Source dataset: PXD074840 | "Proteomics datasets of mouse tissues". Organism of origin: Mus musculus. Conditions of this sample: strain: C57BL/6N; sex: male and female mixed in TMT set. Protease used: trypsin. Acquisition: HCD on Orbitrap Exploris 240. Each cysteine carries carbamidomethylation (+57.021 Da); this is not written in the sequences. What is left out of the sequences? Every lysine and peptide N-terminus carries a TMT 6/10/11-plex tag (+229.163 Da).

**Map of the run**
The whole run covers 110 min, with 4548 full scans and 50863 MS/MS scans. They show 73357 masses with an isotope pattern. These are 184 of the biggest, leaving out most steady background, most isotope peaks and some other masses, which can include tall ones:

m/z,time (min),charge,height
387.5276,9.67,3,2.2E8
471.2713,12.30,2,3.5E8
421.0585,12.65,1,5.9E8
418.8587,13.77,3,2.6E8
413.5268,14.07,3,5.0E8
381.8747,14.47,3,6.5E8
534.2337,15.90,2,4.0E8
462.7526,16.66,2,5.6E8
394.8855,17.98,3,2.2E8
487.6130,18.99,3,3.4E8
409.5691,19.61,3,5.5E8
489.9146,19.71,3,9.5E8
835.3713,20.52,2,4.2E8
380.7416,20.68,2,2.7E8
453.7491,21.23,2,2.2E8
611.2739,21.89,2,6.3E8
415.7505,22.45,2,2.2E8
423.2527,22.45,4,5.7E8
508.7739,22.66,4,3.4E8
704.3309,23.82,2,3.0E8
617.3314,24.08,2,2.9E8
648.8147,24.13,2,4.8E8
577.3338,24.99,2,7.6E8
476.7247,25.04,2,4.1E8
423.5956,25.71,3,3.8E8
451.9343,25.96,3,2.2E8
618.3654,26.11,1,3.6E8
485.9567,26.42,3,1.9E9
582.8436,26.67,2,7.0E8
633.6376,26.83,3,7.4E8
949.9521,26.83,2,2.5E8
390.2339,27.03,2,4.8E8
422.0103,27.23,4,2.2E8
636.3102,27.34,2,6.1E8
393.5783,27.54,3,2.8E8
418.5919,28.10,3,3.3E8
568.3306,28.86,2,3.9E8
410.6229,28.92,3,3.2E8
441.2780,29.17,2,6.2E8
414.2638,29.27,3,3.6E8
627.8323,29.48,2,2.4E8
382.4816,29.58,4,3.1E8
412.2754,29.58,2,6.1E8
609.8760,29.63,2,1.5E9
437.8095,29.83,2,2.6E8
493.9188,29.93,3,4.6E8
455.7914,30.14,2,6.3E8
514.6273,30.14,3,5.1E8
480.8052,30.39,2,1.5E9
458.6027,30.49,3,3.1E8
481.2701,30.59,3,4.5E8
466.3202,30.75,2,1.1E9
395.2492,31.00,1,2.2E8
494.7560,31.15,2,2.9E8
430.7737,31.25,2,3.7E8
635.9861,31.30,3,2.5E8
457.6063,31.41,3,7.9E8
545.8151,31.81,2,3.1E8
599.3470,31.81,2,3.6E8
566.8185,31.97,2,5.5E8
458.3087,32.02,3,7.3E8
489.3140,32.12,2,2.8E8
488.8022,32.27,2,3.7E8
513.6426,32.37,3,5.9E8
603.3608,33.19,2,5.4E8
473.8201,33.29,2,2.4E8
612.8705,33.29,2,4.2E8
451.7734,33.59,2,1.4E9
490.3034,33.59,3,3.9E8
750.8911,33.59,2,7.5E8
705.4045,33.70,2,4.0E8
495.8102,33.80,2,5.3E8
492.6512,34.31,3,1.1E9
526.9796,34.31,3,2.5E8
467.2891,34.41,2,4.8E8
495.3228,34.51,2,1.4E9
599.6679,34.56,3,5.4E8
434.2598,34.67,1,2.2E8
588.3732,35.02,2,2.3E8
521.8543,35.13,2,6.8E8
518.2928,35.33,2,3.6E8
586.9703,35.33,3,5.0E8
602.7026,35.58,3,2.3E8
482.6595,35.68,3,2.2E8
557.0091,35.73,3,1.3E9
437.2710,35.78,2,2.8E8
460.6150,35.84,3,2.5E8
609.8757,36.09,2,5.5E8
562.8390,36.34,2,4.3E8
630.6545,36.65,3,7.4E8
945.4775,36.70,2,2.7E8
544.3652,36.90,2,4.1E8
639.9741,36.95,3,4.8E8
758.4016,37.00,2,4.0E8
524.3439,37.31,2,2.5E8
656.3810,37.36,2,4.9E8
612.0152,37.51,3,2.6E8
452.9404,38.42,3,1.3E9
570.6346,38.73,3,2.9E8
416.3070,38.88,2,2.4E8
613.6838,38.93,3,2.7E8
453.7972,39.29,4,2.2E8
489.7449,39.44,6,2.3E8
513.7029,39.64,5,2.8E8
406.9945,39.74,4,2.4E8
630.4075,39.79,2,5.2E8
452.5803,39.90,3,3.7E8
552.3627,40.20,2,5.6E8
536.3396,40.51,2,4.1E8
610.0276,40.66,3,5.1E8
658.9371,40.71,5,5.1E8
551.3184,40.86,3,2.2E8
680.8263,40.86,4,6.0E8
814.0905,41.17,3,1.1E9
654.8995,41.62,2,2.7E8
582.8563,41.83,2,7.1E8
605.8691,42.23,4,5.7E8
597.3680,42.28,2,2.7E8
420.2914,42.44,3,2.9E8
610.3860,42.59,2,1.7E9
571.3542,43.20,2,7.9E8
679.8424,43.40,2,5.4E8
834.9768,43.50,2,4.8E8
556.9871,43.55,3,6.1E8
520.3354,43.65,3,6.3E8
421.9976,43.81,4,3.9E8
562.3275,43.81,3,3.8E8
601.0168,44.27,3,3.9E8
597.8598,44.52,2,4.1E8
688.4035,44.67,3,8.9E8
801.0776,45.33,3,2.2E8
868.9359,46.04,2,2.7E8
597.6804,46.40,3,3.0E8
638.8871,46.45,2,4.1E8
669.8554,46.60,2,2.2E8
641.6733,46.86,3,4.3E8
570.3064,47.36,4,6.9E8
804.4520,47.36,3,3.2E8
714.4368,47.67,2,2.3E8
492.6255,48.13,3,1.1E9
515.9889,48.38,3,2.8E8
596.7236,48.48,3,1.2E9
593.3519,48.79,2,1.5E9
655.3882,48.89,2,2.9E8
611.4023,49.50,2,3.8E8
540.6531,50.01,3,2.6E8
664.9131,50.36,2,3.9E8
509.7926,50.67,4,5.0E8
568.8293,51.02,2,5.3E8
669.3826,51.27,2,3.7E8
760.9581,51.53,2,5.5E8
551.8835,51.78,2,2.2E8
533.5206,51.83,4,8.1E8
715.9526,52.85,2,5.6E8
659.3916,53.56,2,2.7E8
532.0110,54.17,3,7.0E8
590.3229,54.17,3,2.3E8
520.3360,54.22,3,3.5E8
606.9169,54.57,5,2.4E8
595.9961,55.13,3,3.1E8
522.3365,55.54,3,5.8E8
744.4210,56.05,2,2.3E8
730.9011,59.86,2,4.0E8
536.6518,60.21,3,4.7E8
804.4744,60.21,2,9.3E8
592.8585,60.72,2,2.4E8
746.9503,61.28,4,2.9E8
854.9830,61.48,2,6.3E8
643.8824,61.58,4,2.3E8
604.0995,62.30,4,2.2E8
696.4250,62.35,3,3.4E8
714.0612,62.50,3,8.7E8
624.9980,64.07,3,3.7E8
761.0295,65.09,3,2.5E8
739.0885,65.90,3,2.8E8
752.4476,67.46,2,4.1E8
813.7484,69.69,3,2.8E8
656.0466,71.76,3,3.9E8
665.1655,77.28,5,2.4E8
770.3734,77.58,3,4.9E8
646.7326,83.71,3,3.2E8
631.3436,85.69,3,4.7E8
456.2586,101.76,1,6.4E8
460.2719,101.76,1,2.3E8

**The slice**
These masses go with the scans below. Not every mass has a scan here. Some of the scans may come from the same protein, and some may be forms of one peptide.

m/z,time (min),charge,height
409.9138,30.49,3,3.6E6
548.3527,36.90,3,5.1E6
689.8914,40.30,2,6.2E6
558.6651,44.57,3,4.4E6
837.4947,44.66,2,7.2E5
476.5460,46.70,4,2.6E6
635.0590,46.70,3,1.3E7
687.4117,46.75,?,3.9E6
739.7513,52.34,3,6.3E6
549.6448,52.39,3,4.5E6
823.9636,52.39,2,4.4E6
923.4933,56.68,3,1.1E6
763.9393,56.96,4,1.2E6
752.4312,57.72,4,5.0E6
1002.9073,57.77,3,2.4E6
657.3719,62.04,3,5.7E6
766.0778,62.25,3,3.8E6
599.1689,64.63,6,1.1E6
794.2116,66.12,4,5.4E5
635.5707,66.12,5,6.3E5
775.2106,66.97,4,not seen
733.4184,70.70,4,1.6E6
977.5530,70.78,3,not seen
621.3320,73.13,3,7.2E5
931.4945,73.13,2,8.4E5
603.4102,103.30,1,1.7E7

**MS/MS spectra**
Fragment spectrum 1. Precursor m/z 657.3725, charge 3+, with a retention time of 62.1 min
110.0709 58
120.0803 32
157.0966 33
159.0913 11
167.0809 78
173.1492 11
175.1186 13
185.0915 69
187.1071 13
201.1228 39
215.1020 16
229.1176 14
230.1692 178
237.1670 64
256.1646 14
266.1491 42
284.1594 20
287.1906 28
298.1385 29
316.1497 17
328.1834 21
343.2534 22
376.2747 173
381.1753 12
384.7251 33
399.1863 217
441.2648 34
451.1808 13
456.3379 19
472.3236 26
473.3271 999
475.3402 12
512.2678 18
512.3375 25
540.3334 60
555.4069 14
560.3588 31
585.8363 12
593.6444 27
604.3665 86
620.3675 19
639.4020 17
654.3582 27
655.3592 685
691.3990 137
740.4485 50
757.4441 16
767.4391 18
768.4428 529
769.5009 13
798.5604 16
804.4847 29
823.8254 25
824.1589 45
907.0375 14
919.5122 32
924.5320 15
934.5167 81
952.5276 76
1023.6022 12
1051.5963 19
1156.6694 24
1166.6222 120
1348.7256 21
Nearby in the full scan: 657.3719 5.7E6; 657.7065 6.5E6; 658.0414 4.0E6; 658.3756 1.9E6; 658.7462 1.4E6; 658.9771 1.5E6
Interpreted peaks:
mz,ion
473.3271,y2+
655.3592,b5+
768.4428,b6+
399.1863,int PSVD
230.1692,cleaved tag
376.2747,y1+
691.3990,y4+
1166.6222,b10+
604.3665,y3+
934.5167,b8-H2O+
167.0809,int PS-H2O
952.5276,b8+
185.0915,int PS
237.1670,y2++
540.3334,b4+
740.4485,a6+
266.1491,int PSV-H2O
201.1228,int LS
441.2648,b3+
157.0966,int GV
919.5122,y6+
298.1385,int DLS-H2O
804.4847,y5+
287.1906,b1+
512.3375,a4+
328.1834,int VDL
1348.7256,b12-H2O+
284.1594,int PSV
1051.5963,b9+
512.2678,int PSVDL
316.1497,int DLS
215.1020,int VD
924.5320,a8+
229.1176,int DL
187.1071,int SV
1023.6022,a9+
Putative peptide: GPGVDLPSVDLSMPK (confidence 0.99)

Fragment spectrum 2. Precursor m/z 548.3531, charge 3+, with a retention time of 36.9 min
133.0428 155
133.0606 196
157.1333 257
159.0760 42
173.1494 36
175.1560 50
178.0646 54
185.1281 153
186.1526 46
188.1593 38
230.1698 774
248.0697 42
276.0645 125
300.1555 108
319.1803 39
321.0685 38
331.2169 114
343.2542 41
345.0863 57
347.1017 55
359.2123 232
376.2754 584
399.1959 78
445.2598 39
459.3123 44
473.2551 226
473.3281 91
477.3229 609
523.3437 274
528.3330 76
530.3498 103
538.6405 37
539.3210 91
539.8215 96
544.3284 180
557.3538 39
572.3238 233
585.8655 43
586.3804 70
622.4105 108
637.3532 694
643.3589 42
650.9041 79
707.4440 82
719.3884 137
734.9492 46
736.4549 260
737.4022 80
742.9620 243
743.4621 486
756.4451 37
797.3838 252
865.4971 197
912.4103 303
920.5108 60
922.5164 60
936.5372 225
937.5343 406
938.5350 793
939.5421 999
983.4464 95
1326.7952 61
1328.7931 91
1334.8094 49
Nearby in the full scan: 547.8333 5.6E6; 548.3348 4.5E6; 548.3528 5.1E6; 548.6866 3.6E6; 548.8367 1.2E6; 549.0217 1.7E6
Interpreted peaks:
mz,ion
230.1698,cleaved tag
376.2754,y1+
530.3498,y3+
473.3281,y2+
650.9041,y8++
586.3804,y7++
585.8655,b7++
643.3589,b4+
343.2542,b1+
557.3538,b6++
756.4451,b5+
Putative peptide: IEGNLKGPK (confidence 0.90)

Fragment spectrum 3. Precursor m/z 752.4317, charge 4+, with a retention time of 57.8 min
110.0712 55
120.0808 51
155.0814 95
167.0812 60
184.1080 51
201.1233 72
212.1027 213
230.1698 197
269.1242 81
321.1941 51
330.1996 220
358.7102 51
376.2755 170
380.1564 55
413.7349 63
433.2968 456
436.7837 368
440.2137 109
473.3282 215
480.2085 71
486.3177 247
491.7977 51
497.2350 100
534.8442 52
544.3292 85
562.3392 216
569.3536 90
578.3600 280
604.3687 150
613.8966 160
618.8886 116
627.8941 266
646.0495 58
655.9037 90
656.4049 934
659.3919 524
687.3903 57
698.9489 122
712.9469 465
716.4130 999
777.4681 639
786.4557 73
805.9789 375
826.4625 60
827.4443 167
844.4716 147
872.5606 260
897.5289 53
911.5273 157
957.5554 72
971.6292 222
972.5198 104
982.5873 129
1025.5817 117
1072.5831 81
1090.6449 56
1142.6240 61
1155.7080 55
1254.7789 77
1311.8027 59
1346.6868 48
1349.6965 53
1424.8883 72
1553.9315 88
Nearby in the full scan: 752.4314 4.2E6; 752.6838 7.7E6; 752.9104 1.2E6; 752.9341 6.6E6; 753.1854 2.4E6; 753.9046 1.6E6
Interpreted peaks:
mz,ion
716.4130,y5+
656.4049,b9++
777.4681,b11++
659.3919,y4+
712.9469,b10++
433.2968,y2+
805.9789,b12++
436.7837,b4++
578.3600,b7++
627.8941,b8++
872.5606,b4+
486.3177,b5++
971.6292,b5+
330.1996,y4++
562.3392,y3+
212.1027,int PN
230.1698,cleaved tag
376.2755,y1+
827.4443,y6-NH3+
911.5273,b14++
844.4716,y6+
1025.5817,b16++
618.8886,b8-H2O++
440.2137,int PNID
155.0814,int GP
569.3536,b7-H2O++
1553.9315,b11+
544.3292,y3-H2O+
269.1242,int GPN
1072.5831,y8+
1254.7789,b8+
957.5554,y7+
1424.8883,b10+
413.7349,y6-H2O++
826.4625,y6-H2O+
1311.8027,b9+
1155.7080,b7+
534.8442,b6++
184.1080,int PN-CO
358.7102,y5++
321.1941,y4-H2O++
Putative peptide: IKGDVPSVGLEGPNIDLQGPEGK (confidence 0.99)

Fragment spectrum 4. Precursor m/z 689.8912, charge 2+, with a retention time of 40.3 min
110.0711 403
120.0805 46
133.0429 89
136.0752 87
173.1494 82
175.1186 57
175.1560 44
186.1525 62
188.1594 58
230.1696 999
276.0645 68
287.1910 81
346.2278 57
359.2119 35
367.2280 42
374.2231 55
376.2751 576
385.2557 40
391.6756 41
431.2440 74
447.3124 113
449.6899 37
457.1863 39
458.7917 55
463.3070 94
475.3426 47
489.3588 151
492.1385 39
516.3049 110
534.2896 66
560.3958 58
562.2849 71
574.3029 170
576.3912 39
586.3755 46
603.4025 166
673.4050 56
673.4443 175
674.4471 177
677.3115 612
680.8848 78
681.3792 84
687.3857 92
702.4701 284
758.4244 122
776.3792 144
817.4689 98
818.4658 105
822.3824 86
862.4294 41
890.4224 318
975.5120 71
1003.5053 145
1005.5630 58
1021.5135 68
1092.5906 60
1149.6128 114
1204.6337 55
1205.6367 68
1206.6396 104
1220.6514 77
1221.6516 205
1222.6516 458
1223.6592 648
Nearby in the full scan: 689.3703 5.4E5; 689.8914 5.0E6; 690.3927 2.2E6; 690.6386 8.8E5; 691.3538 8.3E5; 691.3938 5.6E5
Interpreted peaks:
mz,ion
230.1696,cleaved tag
677.3115,b5+
376.2751,y1+
890.4224,b7+
702.4701,y4+
603.4025,y3+
489.3588,y2+
1003.5053,b8+
776.3792,b6+
681.3792,prec-NH3++
287.1910,b1+
680.8848,prec-H2O++
431.2440,b3+
975.5120,a8+
562.2849,b4+
534.2896,a4+
1092.5906,y8+
1005.5630,y7+
346.2278,a2+
374.2231,b2+
586.3755,y3-NH3+
862.4294,a7+
Putative peptide: GSGMDVNLK (confidence 0.99)

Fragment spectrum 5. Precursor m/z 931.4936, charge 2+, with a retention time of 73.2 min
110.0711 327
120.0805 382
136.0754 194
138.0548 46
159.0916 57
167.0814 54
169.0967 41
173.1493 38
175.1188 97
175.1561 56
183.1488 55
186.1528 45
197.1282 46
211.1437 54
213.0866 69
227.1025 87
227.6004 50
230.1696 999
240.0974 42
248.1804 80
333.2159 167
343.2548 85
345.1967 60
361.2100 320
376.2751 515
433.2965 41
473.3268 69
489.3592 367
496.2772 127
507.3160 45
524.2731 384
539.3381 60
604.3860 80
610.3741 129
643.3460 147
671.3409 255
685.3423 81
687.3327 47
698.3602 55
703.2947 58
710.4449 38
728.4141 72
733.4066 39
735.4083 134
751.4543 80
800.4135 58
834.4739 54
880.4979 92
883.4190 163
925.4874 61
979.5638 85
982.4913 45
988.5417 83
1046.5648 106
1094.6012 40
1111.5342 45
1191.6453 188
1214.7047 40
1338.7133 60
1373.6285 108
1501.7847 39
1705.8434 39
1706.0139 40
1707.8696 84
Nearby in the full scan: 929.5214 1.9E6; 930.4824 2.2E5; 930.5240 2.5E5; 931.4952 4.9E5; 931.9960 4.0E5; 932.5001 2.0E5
Interpreted peaks:
mz,ion
230.1696,cleaved tag
376.2751,y1+
524.2731,b2+
120.0805,imm F
489.3592,y2+
361.2100,b1+
671.3409,b3+
136.0754,imm Y
1191.6453,y8+
333.2159,a1+
883.4190,b5+
643.3460,a3+
496.2772,a2+
1373.6285,b9+
880.4979,y5+
979.5638,y6+
751.4543,y4+
604.3860,y3+
213.0866,int PD
1338.7133,y9+
703.2947,int PDVEFD
1111.5342,b7+
982.4913,b6+
1094.6012,y7+
1501.7847,y10+
Putative peptide: MYFPDVEFDIK (confidence 0.99)

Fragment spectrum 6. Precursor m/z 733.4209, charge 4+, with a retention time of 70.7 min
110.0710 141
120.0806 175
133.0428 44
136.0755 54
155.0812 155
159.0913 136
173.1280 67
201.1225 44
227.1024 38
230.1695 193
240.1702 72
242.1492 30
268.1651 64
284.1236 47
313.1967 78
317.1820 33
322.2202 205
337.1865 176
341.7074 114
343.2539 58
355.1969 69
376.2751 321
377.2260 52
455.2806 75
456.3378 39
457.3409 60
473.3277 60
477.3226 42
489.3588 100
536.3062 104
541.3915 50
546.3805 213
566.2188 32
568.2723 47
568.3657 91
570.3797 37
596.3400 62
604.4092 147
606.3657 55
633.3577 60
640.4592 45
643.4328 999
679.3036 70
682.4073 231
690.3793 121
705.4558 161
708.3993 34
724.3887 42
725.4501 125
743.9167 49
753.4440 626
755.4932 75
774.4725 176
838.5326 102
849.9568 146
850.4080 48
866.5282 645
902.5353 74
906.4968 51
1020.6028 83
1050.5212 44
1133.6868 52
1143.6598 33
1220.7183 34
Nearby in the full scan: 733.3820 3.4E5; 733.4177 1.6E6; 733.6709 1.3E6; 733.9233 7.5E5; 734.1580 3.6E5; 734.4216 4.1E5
Interpreted peaks:
mz,ion
643.4328,y4+
866.5282,b8+
753.4440,b7+
376.2751,y1+
682.4073,b6+
546.3805,y3+
322.2202,y4++
230.1695,cleaved tag
774.4725,y5+
155.0812,int PG
725.4501,a7+
838.5326,a8+
489.3588,y2+
568.3657,b4+
1020.6028,b10+
455.2806,b3+
902.5353,y6+
355.1969,int PGIS
173.1280,int IS-CO
268.1651,int LPG
596.3400,int PGISIQ
1133.6868,b11+
284.1236,int GPE
201.1225,int IS
227.1024,int PE
1220.7183,b12+
242.1492,int IQ
Putative peptide: GPAIGGALPGISIQGPEGNLQMPGIK (confidence 0.98)

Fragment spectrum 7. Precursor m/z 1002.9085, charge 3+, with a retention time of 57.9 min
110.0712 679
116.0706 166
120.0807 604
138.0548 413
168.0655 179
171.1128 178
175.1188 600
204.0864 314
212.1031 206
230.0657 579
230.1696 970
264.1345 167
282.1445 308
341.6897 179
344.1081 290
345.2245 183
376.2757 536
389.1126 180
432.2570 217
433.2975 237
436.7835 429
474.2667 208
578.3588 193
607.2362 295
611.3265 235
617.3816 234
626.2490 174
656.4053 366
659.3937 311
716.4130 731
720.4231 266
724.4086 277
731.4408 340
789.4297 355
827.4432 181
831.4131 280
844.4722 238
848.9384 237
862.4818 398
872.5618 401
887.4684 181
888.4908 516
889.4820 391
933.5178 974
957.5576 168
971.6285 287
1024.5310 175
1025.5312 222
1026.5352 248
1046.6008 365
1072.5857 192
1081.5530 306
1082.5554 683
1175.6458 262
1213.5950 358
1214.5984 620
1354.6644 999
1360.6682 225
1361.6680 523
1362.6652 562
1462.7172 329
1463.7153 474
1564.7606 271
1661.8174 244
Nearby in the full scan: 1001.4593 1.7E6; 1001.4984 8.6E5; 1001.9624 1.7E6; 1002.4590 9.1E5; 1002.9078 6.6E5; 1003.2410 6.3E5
The same neutral mass as scan 3, at another charge and at about the same time. Shared peaks include scan 3's b9++, y1+, y2+, y4+, y5+, y6+, y7+ and y8+.
Interpreted peaks:
mz,ion
230.1696,cleaved tag
716.4130,y5+
376.2757,y1+
436.7835,b4++
872.5618,b4+
656.4053,b9++
659.3937,y4+
971.6285,b5+
844.4722,y6+
433.2975,y2+
578.3588,b7++
1072.5857,y8+
827.4432,y6-NH3+
957.5576,y7+
Putative peptide: IKGDVPSVGLEGPNIDLQGPEGK (confidence 0.99)

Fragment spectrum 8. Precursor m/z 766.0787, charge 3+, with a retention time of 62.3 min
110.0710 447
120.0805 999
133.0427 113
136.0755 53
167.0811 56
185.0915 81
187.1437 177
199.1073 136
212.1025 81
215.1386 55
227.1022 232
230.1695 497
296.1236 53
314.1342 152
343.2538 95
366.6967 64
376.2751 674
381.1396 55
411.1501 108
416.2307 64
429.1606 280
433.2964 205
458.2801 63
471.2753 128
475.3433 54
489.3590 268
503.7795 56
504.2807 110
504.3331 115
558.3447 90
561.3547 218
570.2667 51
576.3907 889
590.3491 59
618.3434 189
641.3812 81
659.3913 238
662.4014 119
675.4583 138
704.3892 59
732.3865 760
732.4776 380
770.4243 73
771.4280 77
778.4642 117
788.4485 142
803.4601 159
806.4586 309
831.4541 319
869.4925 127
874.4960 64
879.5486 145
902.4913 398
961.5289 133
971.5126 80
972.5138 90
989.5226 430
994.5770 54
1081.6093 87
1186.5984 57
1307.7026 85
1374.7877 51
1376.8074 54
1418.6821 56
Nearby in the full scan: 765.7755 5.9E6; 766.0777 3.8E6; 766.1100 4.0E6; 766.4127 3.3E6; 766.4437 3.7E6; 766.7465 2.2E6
Interpreted peaks:
mz,ion
120.0805,imm F
576.3907,y3+
732.3865,b5+
376.2751,y1+
230.1695,cleaved tag
989.5226,b8+
902.4913,b7+
732.4776,y5+
831.4541,b6+
429.1606,int PESD
489.3590,y2+
227.1022,int PE
618.3434,b4+
803.4601,a6+
314.1342,int SPE
879.5486,y6+
675.4583,y4+
199.1073,int PE-CO
961.5289,a8+
471.2753,b3+
972.5138,b8-H2O+ M+1
1081.6093,y8+
1307.7026,y10+
185.0915,int PS
971.5126,b8-H2O+
874.4960,a7+
704.3892,a5+
590.3491,a4+
167.0811,int PS-H2O
994.5770,y7+
296.1236,int SPE-H2O
Putative peptide: GPSFNVASPESDFGVSLK (confidence 0.99)

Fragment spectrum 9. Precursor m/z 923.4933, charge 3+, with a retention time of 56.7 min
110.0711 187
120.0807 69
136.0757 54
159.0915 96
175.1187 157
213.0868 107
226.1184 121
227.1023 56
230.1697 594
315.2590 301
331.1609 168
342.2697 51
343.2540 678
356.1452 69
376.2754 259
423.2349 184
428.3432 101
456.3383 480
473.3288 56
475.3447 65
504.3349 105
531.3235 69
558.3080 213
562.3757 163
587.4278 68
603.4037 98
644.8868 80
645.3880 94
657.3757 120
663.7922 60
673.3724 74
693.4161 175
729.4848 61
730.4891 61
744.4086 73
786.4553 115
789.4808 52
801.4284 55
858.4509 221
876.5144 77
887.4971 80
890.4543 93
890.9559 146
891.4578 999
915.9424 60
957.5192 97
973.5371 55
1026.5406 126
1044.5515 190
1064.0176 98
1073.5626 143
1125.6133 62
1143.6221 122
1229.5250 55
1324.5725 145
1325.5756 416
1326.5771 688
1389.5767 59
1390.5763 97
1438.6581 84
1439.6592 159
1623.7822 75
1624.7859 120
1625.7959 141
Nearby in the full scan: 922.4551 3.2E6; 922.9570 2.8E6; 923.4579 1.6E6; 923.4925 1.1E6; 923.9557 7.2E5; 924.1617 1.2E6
Interpreted peaks:
mz,ion
230.1697,cleaved tag
376.2754,y1+
858.4509,b8+
558.3080,b4+
1044.5515,b10+
110.0711,imm H
693.4161,y4+
562.3757,y3+
1073.5626,y8+
1026.5406,b10-H2O+
1143.6221,b11+
657.3757,b5+
957.5192,b9+
887.4971,y6+
744.4086,b6+
475.3447,y2+
1125.6133,b11-H2O+
801.4284,b7+
Putative peptide: GGVDVSGGVSVPDINLGEGHMSVK (confidence 0.99)

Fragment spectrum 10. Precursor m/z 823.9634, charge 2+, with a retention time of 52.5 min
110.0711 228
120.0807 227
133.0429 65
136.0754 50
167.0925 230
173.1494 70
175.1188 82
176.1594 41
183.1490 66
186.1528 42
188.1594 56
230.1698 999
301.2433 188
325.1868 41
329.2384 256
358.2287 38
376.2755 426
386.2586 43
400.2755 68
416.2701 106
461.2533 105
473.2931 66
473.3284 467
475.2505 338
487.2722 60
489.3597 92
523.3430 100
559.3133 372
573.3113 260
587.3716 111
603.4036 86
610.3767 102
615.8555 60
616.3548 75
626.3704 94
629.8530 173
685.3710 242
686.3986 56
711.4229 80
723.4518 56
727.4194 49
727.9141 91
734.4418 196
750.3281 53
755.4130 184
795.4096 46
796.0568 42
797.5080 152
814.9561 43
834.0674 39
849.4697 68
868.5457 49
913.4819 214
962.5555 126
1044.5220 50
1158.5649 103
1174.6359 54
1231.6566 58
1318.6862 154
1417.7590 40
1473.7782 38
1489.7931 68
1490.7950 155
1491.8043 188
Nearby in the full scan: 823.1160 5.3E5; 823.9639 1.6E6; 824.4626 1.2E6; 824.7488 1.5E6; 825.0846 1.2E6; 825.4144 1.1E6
Interpreted peaks:
mz,ion
230.1698,cleaved tag
376.2755,y1+
329.2384,b1+
685.3710,b5+
913.4819,b7+
734.4418,y4+
301.2433,a1+
1318.6862,y10+
962.5555,y6+
416.2701,b2+
1158.5649,b9+
489.3597,y2+
603.4036,y3+
849.4697,y5+
473.2931,b3+
1231.6566,y9+
1174.6359,y8+
1044.5220,b8+
814.9561,prec-H2O++
Putative peptide: VSGPDLDMNLK (confidence 0.99)

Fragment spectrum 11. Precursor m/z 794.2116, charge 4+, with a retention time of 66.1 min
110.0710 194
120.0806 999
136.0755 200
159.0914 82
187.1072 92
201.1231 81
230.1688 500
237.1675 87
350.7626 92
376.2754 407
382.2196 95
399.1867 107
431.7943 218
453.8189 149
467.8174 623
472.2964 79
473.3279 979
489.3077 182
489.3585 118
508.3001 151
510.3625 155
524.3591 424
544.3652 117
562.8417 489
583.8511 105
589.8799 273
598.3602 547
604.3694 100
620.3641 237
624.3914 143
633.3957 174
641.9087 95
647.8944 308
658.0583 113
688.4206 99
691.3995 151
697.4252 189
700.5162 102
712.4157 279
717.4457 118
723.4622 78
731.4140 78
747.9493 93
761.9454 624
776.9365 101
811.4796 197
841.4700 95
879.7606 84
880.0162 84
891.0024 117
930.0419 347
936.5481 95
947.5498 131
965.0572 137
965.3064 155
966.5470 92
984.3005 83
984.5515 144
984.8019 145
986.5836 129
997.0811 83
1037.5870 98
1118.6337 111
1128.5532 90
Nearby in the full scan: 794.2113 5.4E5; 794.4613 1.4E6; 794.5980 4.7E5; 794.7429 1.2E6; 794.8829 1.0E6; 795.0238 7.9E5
Against scan 1, this peptide measures about 1203.72 Da heavier. Recurring here: that scan's y1+, y2+, y2++, y3+ and y4+.
Interpreted peaks:
mz,ion
473.3279,y2+
230.1688,cleaved tag
376.2754,y1+
930.0419,b14++
620.3641,b14+++
110.0710,imm H
691.3995,y4+
986.5836,b15++
717.4457,b9++
658.0583,b15+++
399.1867,int PSVD
604.3694,y3+
382.2196,b5++
237.1675,y2++
472.2964,b2+
Putative peptide: LEGPHLSLKGPGVDLPSVDLSMPK (confidence 0.90)

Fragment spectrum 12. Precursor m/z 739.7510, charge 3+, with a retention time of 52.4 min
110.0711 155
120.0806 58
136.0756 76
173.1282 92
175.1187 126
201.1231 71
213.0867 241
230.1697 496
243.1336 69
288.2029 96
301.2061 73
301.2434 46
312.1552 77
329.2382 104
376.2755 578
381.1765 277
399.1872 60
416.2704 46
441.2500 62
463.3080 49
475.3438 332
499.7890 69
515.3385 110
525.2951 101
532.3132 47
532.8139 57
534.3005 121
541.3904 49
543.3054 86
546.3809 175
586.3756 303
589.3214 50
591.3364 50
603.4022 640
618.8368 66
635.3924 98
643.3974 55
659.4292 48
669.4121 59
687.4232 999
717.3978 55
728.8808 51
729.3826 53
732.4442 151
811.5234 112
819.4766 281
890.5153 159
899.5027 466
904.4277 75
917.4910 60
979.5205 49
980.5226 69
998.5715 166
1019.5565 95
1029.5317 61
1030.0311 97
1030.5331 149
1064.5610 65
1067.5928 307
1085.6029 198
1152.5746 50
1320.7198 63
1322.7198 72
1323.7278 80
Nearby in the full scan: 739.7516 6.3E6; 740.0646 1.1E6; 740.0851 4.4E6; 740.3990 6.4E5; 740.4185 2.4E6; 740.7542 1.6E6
Interpreted peaks:
mz,ion
687.4232,b5+
603.4022,y4+
376.2755,y1+
230.1697,cleaved tag
899.5027,b7+
475.3438,y2+
1067.5928,b9-H2O+
586.3756,b4+
819.4766,y6+
213.0867,int PD
1085.6029,b9+
546.3809,y3+
998.5715,b8+
890.5153,y7+
732.4442,y5+
515.3385,b3+
329.2382,b1+
1019.5565,y8+
173.1282,int SL-CO
312.1552,int PDV
201.1231,int SL
243.1336,int LE
399.1872,int PDVS
669.4121,b5-H2O+
659.4292,a5+
301.2434,a1+
416.2704,b2+
Putative peptide: VSVATPDVSLEASEGAVK (confidence 0.99)

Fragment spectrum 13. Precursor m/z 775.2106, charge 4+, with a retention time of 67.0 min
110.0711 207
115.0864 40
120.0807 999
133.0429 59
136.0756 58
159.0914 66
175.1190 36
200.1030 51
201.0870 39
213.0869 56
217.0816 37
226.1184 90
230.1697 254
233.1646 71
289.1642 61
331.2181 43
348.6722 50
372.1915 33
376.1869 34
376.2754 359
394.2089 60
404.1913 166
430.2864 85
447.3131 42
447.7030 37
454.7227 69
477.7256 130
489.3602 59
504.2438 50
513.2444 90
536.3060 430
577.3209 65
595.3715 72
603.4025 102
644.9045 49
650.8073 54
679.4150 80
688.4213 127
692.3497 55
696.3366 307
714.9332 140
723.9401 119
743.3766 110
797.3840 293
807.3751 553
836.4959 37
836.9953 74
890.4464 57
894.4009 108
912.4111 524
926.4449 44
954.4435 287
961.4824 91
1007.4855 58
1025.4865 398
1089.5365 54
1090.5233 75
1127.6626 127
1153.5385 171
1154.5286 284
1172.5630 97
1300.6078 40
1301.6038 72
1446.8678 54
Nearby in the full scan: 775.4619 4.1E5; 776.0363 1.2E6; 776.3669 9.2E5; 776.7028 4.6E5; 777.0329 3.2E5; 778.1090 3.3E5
Interpreted peaks:
mz,ion
120.0807,imm F
376.2754,y1+
230.1697,cleaved tag
714.9332,b10-H2O++
1127.6626,y8+
688.4213,b9++
723.9401,b10++
603.4025,y3+
679.4150,b9-H2O++
836.9953,b12++ M+1
595.3715,b7++
489.3602,y2+
1446.8678,b10+
644.9045,b8++
836.4959,b12++
Putative peptide: IKAPSFSVSAPQVSIPDVNVNLK (confidence 0.90)
Probably co-isolated: TVM(+15.99)DDFAQFLDTCCK/3 at m/z 775.70, with b2+ 430.2864, y2+ 536.3060, b3+ 577.3209, b4+ 692.3497, y3+ 696.3366, y4+ 797.3840, b5+ 807.3751, y5+ 912.4111, b6+ 954.4435, b7+ 1025.4865, b8+ 1153.5385, y7+ 1172.5630, b9+ 1300.6078

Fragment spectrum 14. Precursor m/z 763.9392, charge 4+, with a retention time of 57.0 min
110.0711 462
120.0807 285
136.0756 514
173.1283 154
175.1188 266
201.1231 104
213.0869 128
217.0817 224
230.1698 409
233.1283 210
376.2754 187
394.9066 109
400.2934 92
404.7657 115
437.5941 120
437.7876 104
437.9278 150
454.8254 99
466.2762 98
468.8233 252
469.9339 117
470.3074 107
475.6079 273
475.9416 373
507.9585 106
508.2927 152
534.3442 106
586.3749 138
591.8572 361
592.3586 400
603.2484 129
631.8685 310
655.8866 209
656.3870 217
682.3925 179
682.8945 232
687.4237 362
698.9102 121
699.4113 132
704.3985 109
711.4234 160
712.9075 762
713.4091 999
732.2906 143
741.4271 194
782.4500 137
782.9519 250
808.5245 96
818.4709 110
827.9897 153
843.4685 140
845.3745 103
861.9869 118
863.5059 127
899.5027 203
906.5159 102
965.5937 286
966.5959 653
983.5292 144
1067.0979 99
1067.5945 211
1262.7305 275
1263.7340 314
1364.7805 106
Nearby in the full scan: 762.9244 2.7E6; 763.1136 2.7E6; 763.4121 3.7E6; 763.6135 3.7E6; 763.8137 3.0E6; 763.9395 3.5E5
Against scan 12, this peptide measures about 835.50 Da heavier. The peaks in common include that scan's b4+, b5+, b7+ and y1+.
Interpreted peaks:
mz,ion
110.0711,imm H
230.1698,cleaved tag
687.4237,b5+
1067.5945,b9-H2O+
899.5027,b7+
741.4271,y4+
376.2754,y1+
827.9897,y11++
586.3749,b4+
863.5059,y12++
Putative peptide: VSVATPDVSLEASEGAVKLPHMK (confidence 0.90)

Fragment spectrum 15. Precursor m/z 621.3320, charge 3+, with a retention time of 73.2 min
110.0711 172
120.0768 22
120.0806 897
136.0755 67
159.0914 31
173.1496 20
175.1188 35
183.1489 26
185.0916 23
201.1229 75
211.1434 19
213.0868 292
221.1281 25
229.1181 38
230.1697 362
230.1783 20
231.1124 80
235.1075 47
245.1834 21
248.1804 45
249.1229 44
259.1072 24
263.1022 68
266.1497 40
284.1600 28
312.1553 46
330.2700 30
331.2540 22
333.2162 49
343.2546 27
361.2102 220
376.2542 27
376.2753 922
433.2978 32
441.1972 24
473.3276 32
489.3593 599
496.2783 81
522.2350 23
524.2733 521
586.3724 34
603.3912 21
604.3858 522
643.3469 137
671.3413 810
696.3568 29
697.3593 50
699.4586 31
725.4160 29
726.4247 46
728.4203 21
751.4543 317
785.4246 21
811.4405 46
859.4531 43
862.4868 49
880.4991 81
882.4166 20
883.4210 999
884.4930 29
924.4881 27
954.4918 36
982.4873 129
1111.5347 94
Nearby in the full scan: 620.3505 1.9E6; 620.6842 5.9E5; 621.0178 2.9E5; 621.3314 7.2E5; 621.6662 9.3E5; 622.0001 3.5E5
Same neutral mass as scan 5, at another charge and at about the same time. The peaks in common include scan 5's b5+, b6+, b7+, y1+, y2+, y3+, y4+ and y5+.
Interpreted peaks:
mz,ion
883.4210,b5+
376.2753,y1+
120.0806,imm F
671.3413,b3+
489.3593,y2+
604.3858,y3+
524.2733,b2+
230.1697,cleaved tag
751.4543,y4+
213.0868,int PD
361.2102,b1+
643.3469,a3+
982.4873,b6+
1111.5347,b7+
496.2783,a2+
880.4991,y5+
201.1229,int VE-CO
263.1022,int FD
136.0755,imm Y
862.4868,y5-H2O+
333.2162,a1+
235.1075,int FD-CO
312.1553,int PDV
229.1181,int VE
954.4918,a6+
586.3724,y3-H2O+
441.1972,int PDVE
185.0916,int PD-CO
245.1834,y2++
Putative peptide: MYFPDVEFDIK (confidence 0.99)

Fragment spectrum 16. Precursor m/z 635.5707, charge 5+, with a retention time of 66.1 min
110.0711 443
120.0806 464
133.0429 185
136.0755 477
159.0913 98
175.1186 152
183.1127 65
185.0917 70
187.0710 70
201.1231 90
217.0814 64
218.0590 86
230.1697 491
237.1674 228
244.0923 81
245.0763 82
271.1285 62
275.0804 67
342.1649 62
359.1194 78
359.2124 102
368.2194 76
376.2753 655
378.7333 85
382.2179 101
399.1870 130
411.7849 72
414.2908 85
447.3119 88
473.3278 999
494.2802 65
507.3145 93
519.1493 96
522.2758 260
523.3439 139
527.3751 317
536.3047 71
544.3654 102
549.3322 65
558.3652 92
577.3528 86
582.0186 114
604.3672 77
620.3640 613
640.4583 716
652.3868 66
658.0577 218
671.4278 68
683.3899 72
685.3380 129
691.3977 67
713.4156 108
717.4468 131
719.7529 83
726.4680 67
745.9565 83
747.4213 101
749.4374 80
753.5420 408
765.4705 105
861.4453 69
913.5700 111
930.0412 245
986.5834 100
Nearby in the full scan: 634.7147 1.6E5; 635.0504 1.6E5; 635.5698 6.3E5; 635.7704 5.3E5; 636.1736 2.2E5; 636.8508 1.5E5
Same neutral mass as scan 11, at another charge and at about the same time. Shared peaks include that scan's b14+++, b15++, b15+++, y1+, y2+, y2++, y3+ and y4+.
Interpreted peaks:
mz,ion
473.3278,y2+
376.2753,y1+
620.3640,b14+++
230.1697,cleaved tag
110.0711,imm H
930.0412,b14++
237.1674,y2++
658.0577,b15+++
717.4468,b9++
399.1870,int PSVD
582.0186,b13+++
382.2179,b5++
986.5834,b15++
745.9565,b10++
604.3672,y3+
691.3977,y4+
Putative peptide: LEGPHLSLKGPGVDLPSVDLSMPK (confidence 0.90)

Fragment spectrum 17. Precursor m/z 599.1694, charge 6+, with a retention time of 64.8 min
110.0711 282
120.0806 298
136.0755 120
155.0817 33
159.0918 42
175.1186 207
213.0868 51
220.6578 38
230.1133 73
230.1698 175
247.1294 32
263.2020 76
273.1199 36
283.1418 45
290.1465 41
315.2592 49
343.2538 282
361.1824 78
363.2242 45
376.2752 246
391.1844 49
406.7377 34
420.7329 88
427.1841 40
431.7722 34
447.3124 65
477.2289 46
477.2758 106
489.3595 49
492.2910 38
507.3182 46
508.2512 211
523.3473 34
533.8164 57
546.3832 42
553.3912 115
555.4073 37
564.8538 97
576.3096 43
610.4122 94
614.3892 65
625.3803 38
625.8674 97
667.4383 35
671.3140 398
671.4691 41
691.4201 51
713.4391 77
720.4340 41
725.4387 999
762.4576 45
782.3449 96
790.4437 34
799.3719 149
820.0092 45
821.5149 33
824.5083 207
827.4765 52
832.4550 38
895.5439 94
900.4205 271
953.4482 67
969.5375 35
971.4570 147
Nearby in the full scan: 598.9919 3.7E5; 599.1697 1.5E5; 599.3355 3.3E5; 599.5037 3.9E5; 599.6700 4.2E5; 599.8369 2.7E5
Interpreted peaks:
mz,ion
110.0711,imm H
343.2538,b1+
376.2752,y1+
230.1698,cleaved tag
564.8538,b6++
614.3892,b7++
827.4765,b11++
315.2592,a1+
507.3182,y2+
576.3096,y8-H2O++
720.4340,b9++
969.5375,y6+
Putative peptide: LEGEIKVPDVDISSPGINVEAPDIHMK (confidence 0.90)

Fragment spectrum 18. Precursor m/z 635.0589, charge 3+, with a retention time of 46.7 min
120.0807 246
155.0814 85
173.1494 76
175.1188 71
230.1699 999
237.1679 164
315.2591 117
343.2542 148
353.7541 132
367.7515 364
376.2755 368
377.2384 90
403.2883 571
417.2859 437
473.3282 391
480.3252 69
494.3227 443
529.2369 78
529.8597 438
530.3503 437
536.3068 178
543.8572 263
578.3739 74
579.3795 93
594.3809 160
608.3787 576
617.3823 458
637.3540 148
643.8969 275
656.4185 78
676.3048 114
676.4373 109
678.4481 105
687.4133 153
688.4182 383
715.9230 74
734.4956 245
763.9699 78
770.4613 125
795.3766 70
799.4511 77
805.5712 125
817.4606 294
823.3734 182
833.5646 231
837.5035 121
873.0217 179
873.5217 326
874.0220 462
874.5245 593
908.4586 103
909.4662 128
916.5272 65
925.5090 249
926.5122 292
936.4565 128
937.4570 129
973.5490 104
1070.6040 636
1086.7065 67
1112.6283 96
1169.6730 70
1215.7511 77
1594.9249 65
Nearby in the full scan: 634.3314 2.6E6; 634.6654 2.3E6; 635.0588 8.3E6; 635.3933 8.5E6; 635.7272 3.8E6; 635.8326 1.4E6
Interpreted peaks:
mz,ion
230.1699,cleaved tag
1070.6040,y9+
608.3787,b7++
617.3823,y4+
494.3227,b5++
417.2859,b3++
530.3503,y3+
473.3282,y2+
688.4182,y5+
376.2755,y1+
367.7515,b2++
817.4606,y6+
643.8969,b8++
543.8572,b6++
120.0807,imm F
734.4956,b2+
833.5646,b3+
237.1679,y2++
687.4133,b9++
805.5712,a3+
973.5490,y8+
377.2384,b1+
155.0814,int PG
763.9699,y11++
799.4511,y6-H2O+
1215.7511,b7+
715.9230,b10++
1169.6730,y10+
1086.7065,b6+
916.5272,y7+
Putative peptide: FKVPGVEASGPK (confidence 0.99)

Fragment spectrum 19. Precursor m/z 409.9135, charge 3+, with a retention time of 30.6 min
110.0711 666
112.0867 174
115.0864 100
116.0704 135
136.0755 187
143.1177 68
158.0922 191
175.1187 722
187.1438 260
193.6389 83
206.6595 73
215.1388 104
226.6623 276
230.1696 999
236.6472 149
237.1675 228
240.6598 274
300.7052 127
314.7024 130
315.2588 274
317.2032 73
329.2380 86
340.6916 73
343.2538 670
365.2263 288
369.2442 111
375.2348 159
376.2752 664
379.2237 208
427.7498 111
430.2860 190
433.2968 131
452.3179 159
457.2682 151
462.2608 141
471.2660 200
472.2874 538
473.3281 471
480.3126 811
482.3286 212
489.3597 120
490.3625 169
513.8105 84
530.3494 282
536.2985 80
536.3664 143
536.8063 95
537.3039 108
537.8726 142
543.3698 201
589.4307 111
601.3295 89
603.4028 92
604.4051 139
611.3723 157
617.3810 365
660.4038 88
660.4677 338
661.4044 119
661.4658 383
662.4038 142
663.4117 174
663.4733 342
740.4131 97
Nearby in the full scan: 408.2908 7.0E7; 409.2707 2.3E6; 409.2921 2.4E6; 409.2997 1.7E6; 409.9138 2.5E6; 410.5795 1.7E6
Interpreted peaks:
mz,ion
230.1696,cleaved tag
480.3126,b2+
343.2538,b1+
110.0711,imm H
376.2752,y1+
473.3281,y2+
617.3810,y4+
530.3494,y3+
240.6598,b2++
315.2588,a1+
237.1675,y2++
452.3179,a2+
340.6916,b4-H2O++
Putative peptide: IHMSGPK (confidence 0.99)

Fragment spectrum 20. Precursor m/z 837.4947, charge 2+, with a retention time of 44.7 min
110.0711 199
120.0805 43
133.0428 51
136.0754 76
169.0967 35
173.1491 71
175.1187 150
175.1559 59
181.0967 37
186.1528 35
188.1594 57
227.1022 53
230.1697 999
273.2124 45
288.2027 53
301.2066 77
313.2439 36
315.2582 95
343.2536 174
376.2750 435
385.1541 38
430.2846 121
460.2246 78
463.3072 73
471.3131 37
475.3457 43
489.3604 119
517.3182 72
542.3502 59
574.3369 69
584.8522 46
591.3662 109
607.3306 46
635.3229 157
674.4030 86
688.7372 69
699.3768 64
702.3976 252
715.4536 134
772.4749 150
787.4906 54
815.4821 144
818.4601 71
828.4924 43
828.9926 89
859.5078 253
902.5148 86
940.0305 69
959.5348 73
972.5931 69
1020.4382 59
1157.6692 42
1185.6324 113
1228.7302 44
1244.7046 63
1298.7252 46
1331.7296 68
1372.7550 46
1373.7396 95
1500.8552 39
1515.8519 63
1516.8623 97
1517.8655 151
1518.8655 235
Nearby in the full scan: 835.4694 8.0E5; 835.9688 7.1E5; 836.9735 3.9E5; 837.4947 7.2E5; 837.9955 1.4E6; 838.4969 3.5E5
Interpreted peaks:
mz,ion
230.1697,cleaved tag
376.2750,y1+
859.5078,y6+
702.3976,b5+
343.2536,b1+
772.4749,y5+
815.4821,b6+
715.4536,y4+
430.2846,b2+
489.3604,y2+
1185.6324,b10+
315.2582,a1+
902.5148,b7+
674.4030,a5+
959.5348,b8+
517.3182,b3+
972.5931,y7+
574.3369,b4+
1331.7296,y11+
1244.7046,y10+
787.4906,a6+
227.1022,int PE
1298.7252,b11+
828.4924,prec-H2O++
1157.6692,y9+
Putative peptide: LSSGQISGPEIK (confidence 0.99)

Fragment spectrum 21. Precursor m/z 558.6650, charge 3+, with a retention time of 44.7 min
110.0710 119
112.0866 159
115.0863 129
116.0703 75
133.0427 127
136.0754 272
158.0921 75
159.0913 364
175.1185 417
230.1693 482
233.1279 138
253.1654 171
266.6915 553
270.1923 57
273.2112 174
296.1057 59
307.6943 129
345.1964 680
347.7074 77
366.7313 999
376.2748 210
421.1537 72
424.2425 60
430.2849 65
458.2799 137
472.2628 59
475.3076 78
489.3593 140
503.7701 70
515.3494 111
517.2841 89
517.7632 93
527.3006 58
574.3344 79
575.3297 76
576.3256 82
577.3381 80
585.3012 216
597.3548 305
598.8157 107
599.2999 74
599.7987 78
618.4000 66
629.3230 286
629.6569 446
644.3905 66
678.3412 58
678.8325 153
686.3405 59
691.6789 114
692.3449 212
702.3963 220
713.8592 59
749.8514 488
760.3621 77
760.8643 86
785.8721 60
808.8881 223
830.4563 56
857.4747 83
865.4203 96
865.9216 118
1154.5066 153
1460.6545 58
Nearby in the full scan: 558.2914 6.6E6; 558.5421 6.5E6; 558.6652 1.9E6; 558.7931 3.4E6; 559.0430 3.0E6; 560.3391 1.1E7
Same neutral mass as scan 20, at another charge and at about the same time. The peaks in common include scan 20's b2+, b4+, b5+, y1+ and y2+.
Interpreted peaks:
mz,ion
230.1693,cleaved tag
702.3963,b5+
376.2748,y1+
489.3593,y2+
574.3344,b4+
618.4000,y3+
430.2849,b2+
Putative peptide: LSSGQISGPEIK (confidence 0.90)

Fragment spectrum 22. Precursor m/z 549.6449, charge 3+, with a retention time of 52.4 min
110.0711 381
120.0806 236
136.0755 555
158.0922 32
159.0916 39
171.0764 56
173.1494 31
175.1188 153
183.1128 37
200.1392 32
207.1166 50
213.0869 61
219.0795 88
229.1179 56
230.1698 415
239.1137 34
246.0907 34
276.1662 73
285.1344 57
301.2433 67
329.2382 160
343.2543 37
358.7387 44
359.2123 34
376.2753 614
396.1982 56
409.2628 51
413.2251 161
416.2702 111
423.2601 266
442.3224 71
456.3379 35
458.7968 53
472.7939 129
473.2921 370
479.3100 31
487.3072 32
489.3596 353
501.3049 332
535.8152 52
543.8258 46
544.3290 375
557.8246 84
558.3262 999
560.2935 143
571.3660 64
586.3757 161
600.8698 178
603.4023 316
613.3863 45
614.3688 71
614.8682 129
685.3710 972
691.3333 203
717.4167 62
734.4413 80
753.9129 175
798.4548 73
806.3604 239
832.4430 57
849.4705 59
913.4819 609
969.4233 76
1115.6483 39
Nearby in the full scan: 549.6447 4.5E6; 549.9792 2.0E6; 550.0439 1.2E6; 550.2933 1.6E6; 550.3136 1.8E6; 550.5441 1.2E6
The same neutral mass as scan 10, in a different charge state and at about the same time. Shared peaks include that scan's b3+, b5+, b7+, y1+, y2+, y3+, y4+ and y5+.
Interpreted peaks:
mz,ion
685.3710,b5+
376.2753,y1+
913.4819,b7+
230.1698,cleaved tag
473.2921,b3+
489.3596,y2+
603.4023,y3+
586.3757,y3-NH3+
329.2382,b1+
416.2702,b2+
734.4413,y4+
798.4548,b6+
301.2433,a1+
717.4167,y4-NH3+
849.4705,y5+
832.4430,y5-NH3+
359.2123,y4-NH3++
Putative peptide: VSGPDLDMNLK (confidence 0.99)

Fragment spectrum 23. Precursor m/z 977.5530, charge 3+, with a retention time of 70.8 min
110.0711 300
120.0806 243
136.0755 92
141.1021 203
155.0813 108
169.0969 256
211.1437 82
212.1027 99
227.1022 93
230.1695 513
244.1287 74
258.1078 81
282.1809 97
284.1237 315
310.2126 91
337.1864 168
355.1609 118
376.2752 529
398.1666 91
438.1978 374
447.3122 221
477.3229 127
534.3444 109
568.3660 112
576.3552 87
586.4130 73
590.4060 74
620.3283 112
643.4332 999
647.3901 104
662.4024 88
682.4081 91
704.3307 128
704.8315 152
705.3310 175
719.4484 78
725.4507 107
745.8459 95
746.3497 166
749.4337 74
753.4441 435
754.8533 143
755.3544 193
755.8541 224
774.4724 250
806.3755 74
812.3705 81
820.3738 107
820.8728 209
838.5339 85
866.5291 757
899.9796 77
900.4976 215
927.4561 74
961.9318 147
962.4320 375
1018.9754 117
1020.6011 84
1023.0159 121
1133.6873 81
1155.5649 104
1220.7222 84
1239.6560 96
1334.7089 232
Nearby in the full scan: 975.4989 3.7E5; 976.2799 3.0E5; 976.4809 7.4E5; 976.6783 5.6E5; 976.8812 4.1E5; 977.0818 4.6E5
Same neutral mass as scan 6, at another charge and at about the same time. The peaks in common include scan 6's b7+, b8+, b10+, b11+, b12+, y1+, y4+ and y5+.
Interpreted peaks:
mz,ion
643.4332,y4+
866.5291,b8+
376.2752,y1+
230.1695,cleaved tag
753.4441,b7+
284.1237,int GPE
774.4724,y5+
568.3660,b4+
725.4507,a7+
282.1809,int PAI
682.4081,b6+
398.1666,int PEGN
838.5339,a8+
1020.6011,b10+
1220.7222,b12+
1133.6873,b11+
Putative peptide: GPAIGGALPGISIQGPEGNLQMPGIK (confidence 0.90)

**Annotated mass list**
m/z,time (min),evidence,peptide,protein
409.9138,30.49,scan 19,IHMSGPK,Ahnak
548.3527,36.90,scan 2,IEGNLKGPK,Ahnak
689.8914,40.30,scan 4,GSGMDVNLK,Ahnak
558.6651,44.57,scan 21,LSSGQISGPEIK,Ahnak
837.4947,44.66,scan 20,LSSGQISGPEIK,Ahnak
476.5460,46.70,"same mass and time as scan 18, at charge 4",FKVPGVEASGPK,Ahnak
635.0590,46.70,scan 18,FKVPGVEASGPK,Ahnak
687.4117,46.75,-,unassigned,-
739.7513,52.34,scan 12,VSVATPDVSLEASEGAVK,Ahnak
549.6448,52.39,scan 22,VSGPDLDMNLK,Ahnak
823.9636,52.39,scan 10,VSGPDLDMNLK,Ahnak
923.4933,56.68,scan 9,GGVDVSGGVSVPDINLGEGHMSVK,Ahnak
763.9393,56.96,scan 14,VSVATPDVSLEASEGAVKLPHMK,Ahnak
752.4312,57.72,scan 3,IKGDVPSVGLEGPNIDLQGPEGK,Ahnak
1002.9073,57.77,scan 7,IKGDVPSVGLEGPNIDLQGPEGK,Ahnak
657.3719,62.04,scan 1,GPGVDLPSVDLSMPK,Ahnak
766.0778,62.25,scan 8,GPSFNVASPESDFGVSLK,Ahnak
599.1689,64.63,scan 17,LEGEIKVPDVDISSPGINVEAPDIHMK,Ahnak
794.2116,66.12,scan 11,LEGPHLSLKGPGVDLPSVDLSMPK,Ahnak
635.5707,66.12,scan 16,LEGPHLSLKGPGVDLPSVDLSMPK,Ahnak
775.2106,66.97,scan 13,IKAPSFSVSAPQVSIPDVNVNLK,Ahnak
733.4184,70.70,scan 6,GPAIGGALPGISIQGPEGNLQMPGIK,Ahnak
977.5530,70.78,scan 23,GPAIGGALPGISIQGPEGNLQMPGIK,Ahnak
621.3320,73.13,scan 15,MYFPDVEFDIK,Ahnak
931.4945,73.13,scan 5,MYFPDVEFDIK,Ahnak
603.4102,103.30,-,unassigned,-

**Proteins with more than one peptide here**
- Scans 1, 2, 3, 4, 5, 6, 7, 8, 9, 10, 11, 12, 13, 14, 15, 16, 17, 18, 19, 20, 21, 22 and 23: 17 peptides of AHNAK nucleoprotein (Ahnak, E9Q616). These scans cover residues 4808-4814, 4868-4878, 4893-4919, 4923-4943, 4962-4984, 4988-5010, 5053-5087, 5165-5187, 5215-5223, 5253-5278, 5286-5297, 5318-5335 and 5341-5364 of its 5656 residues.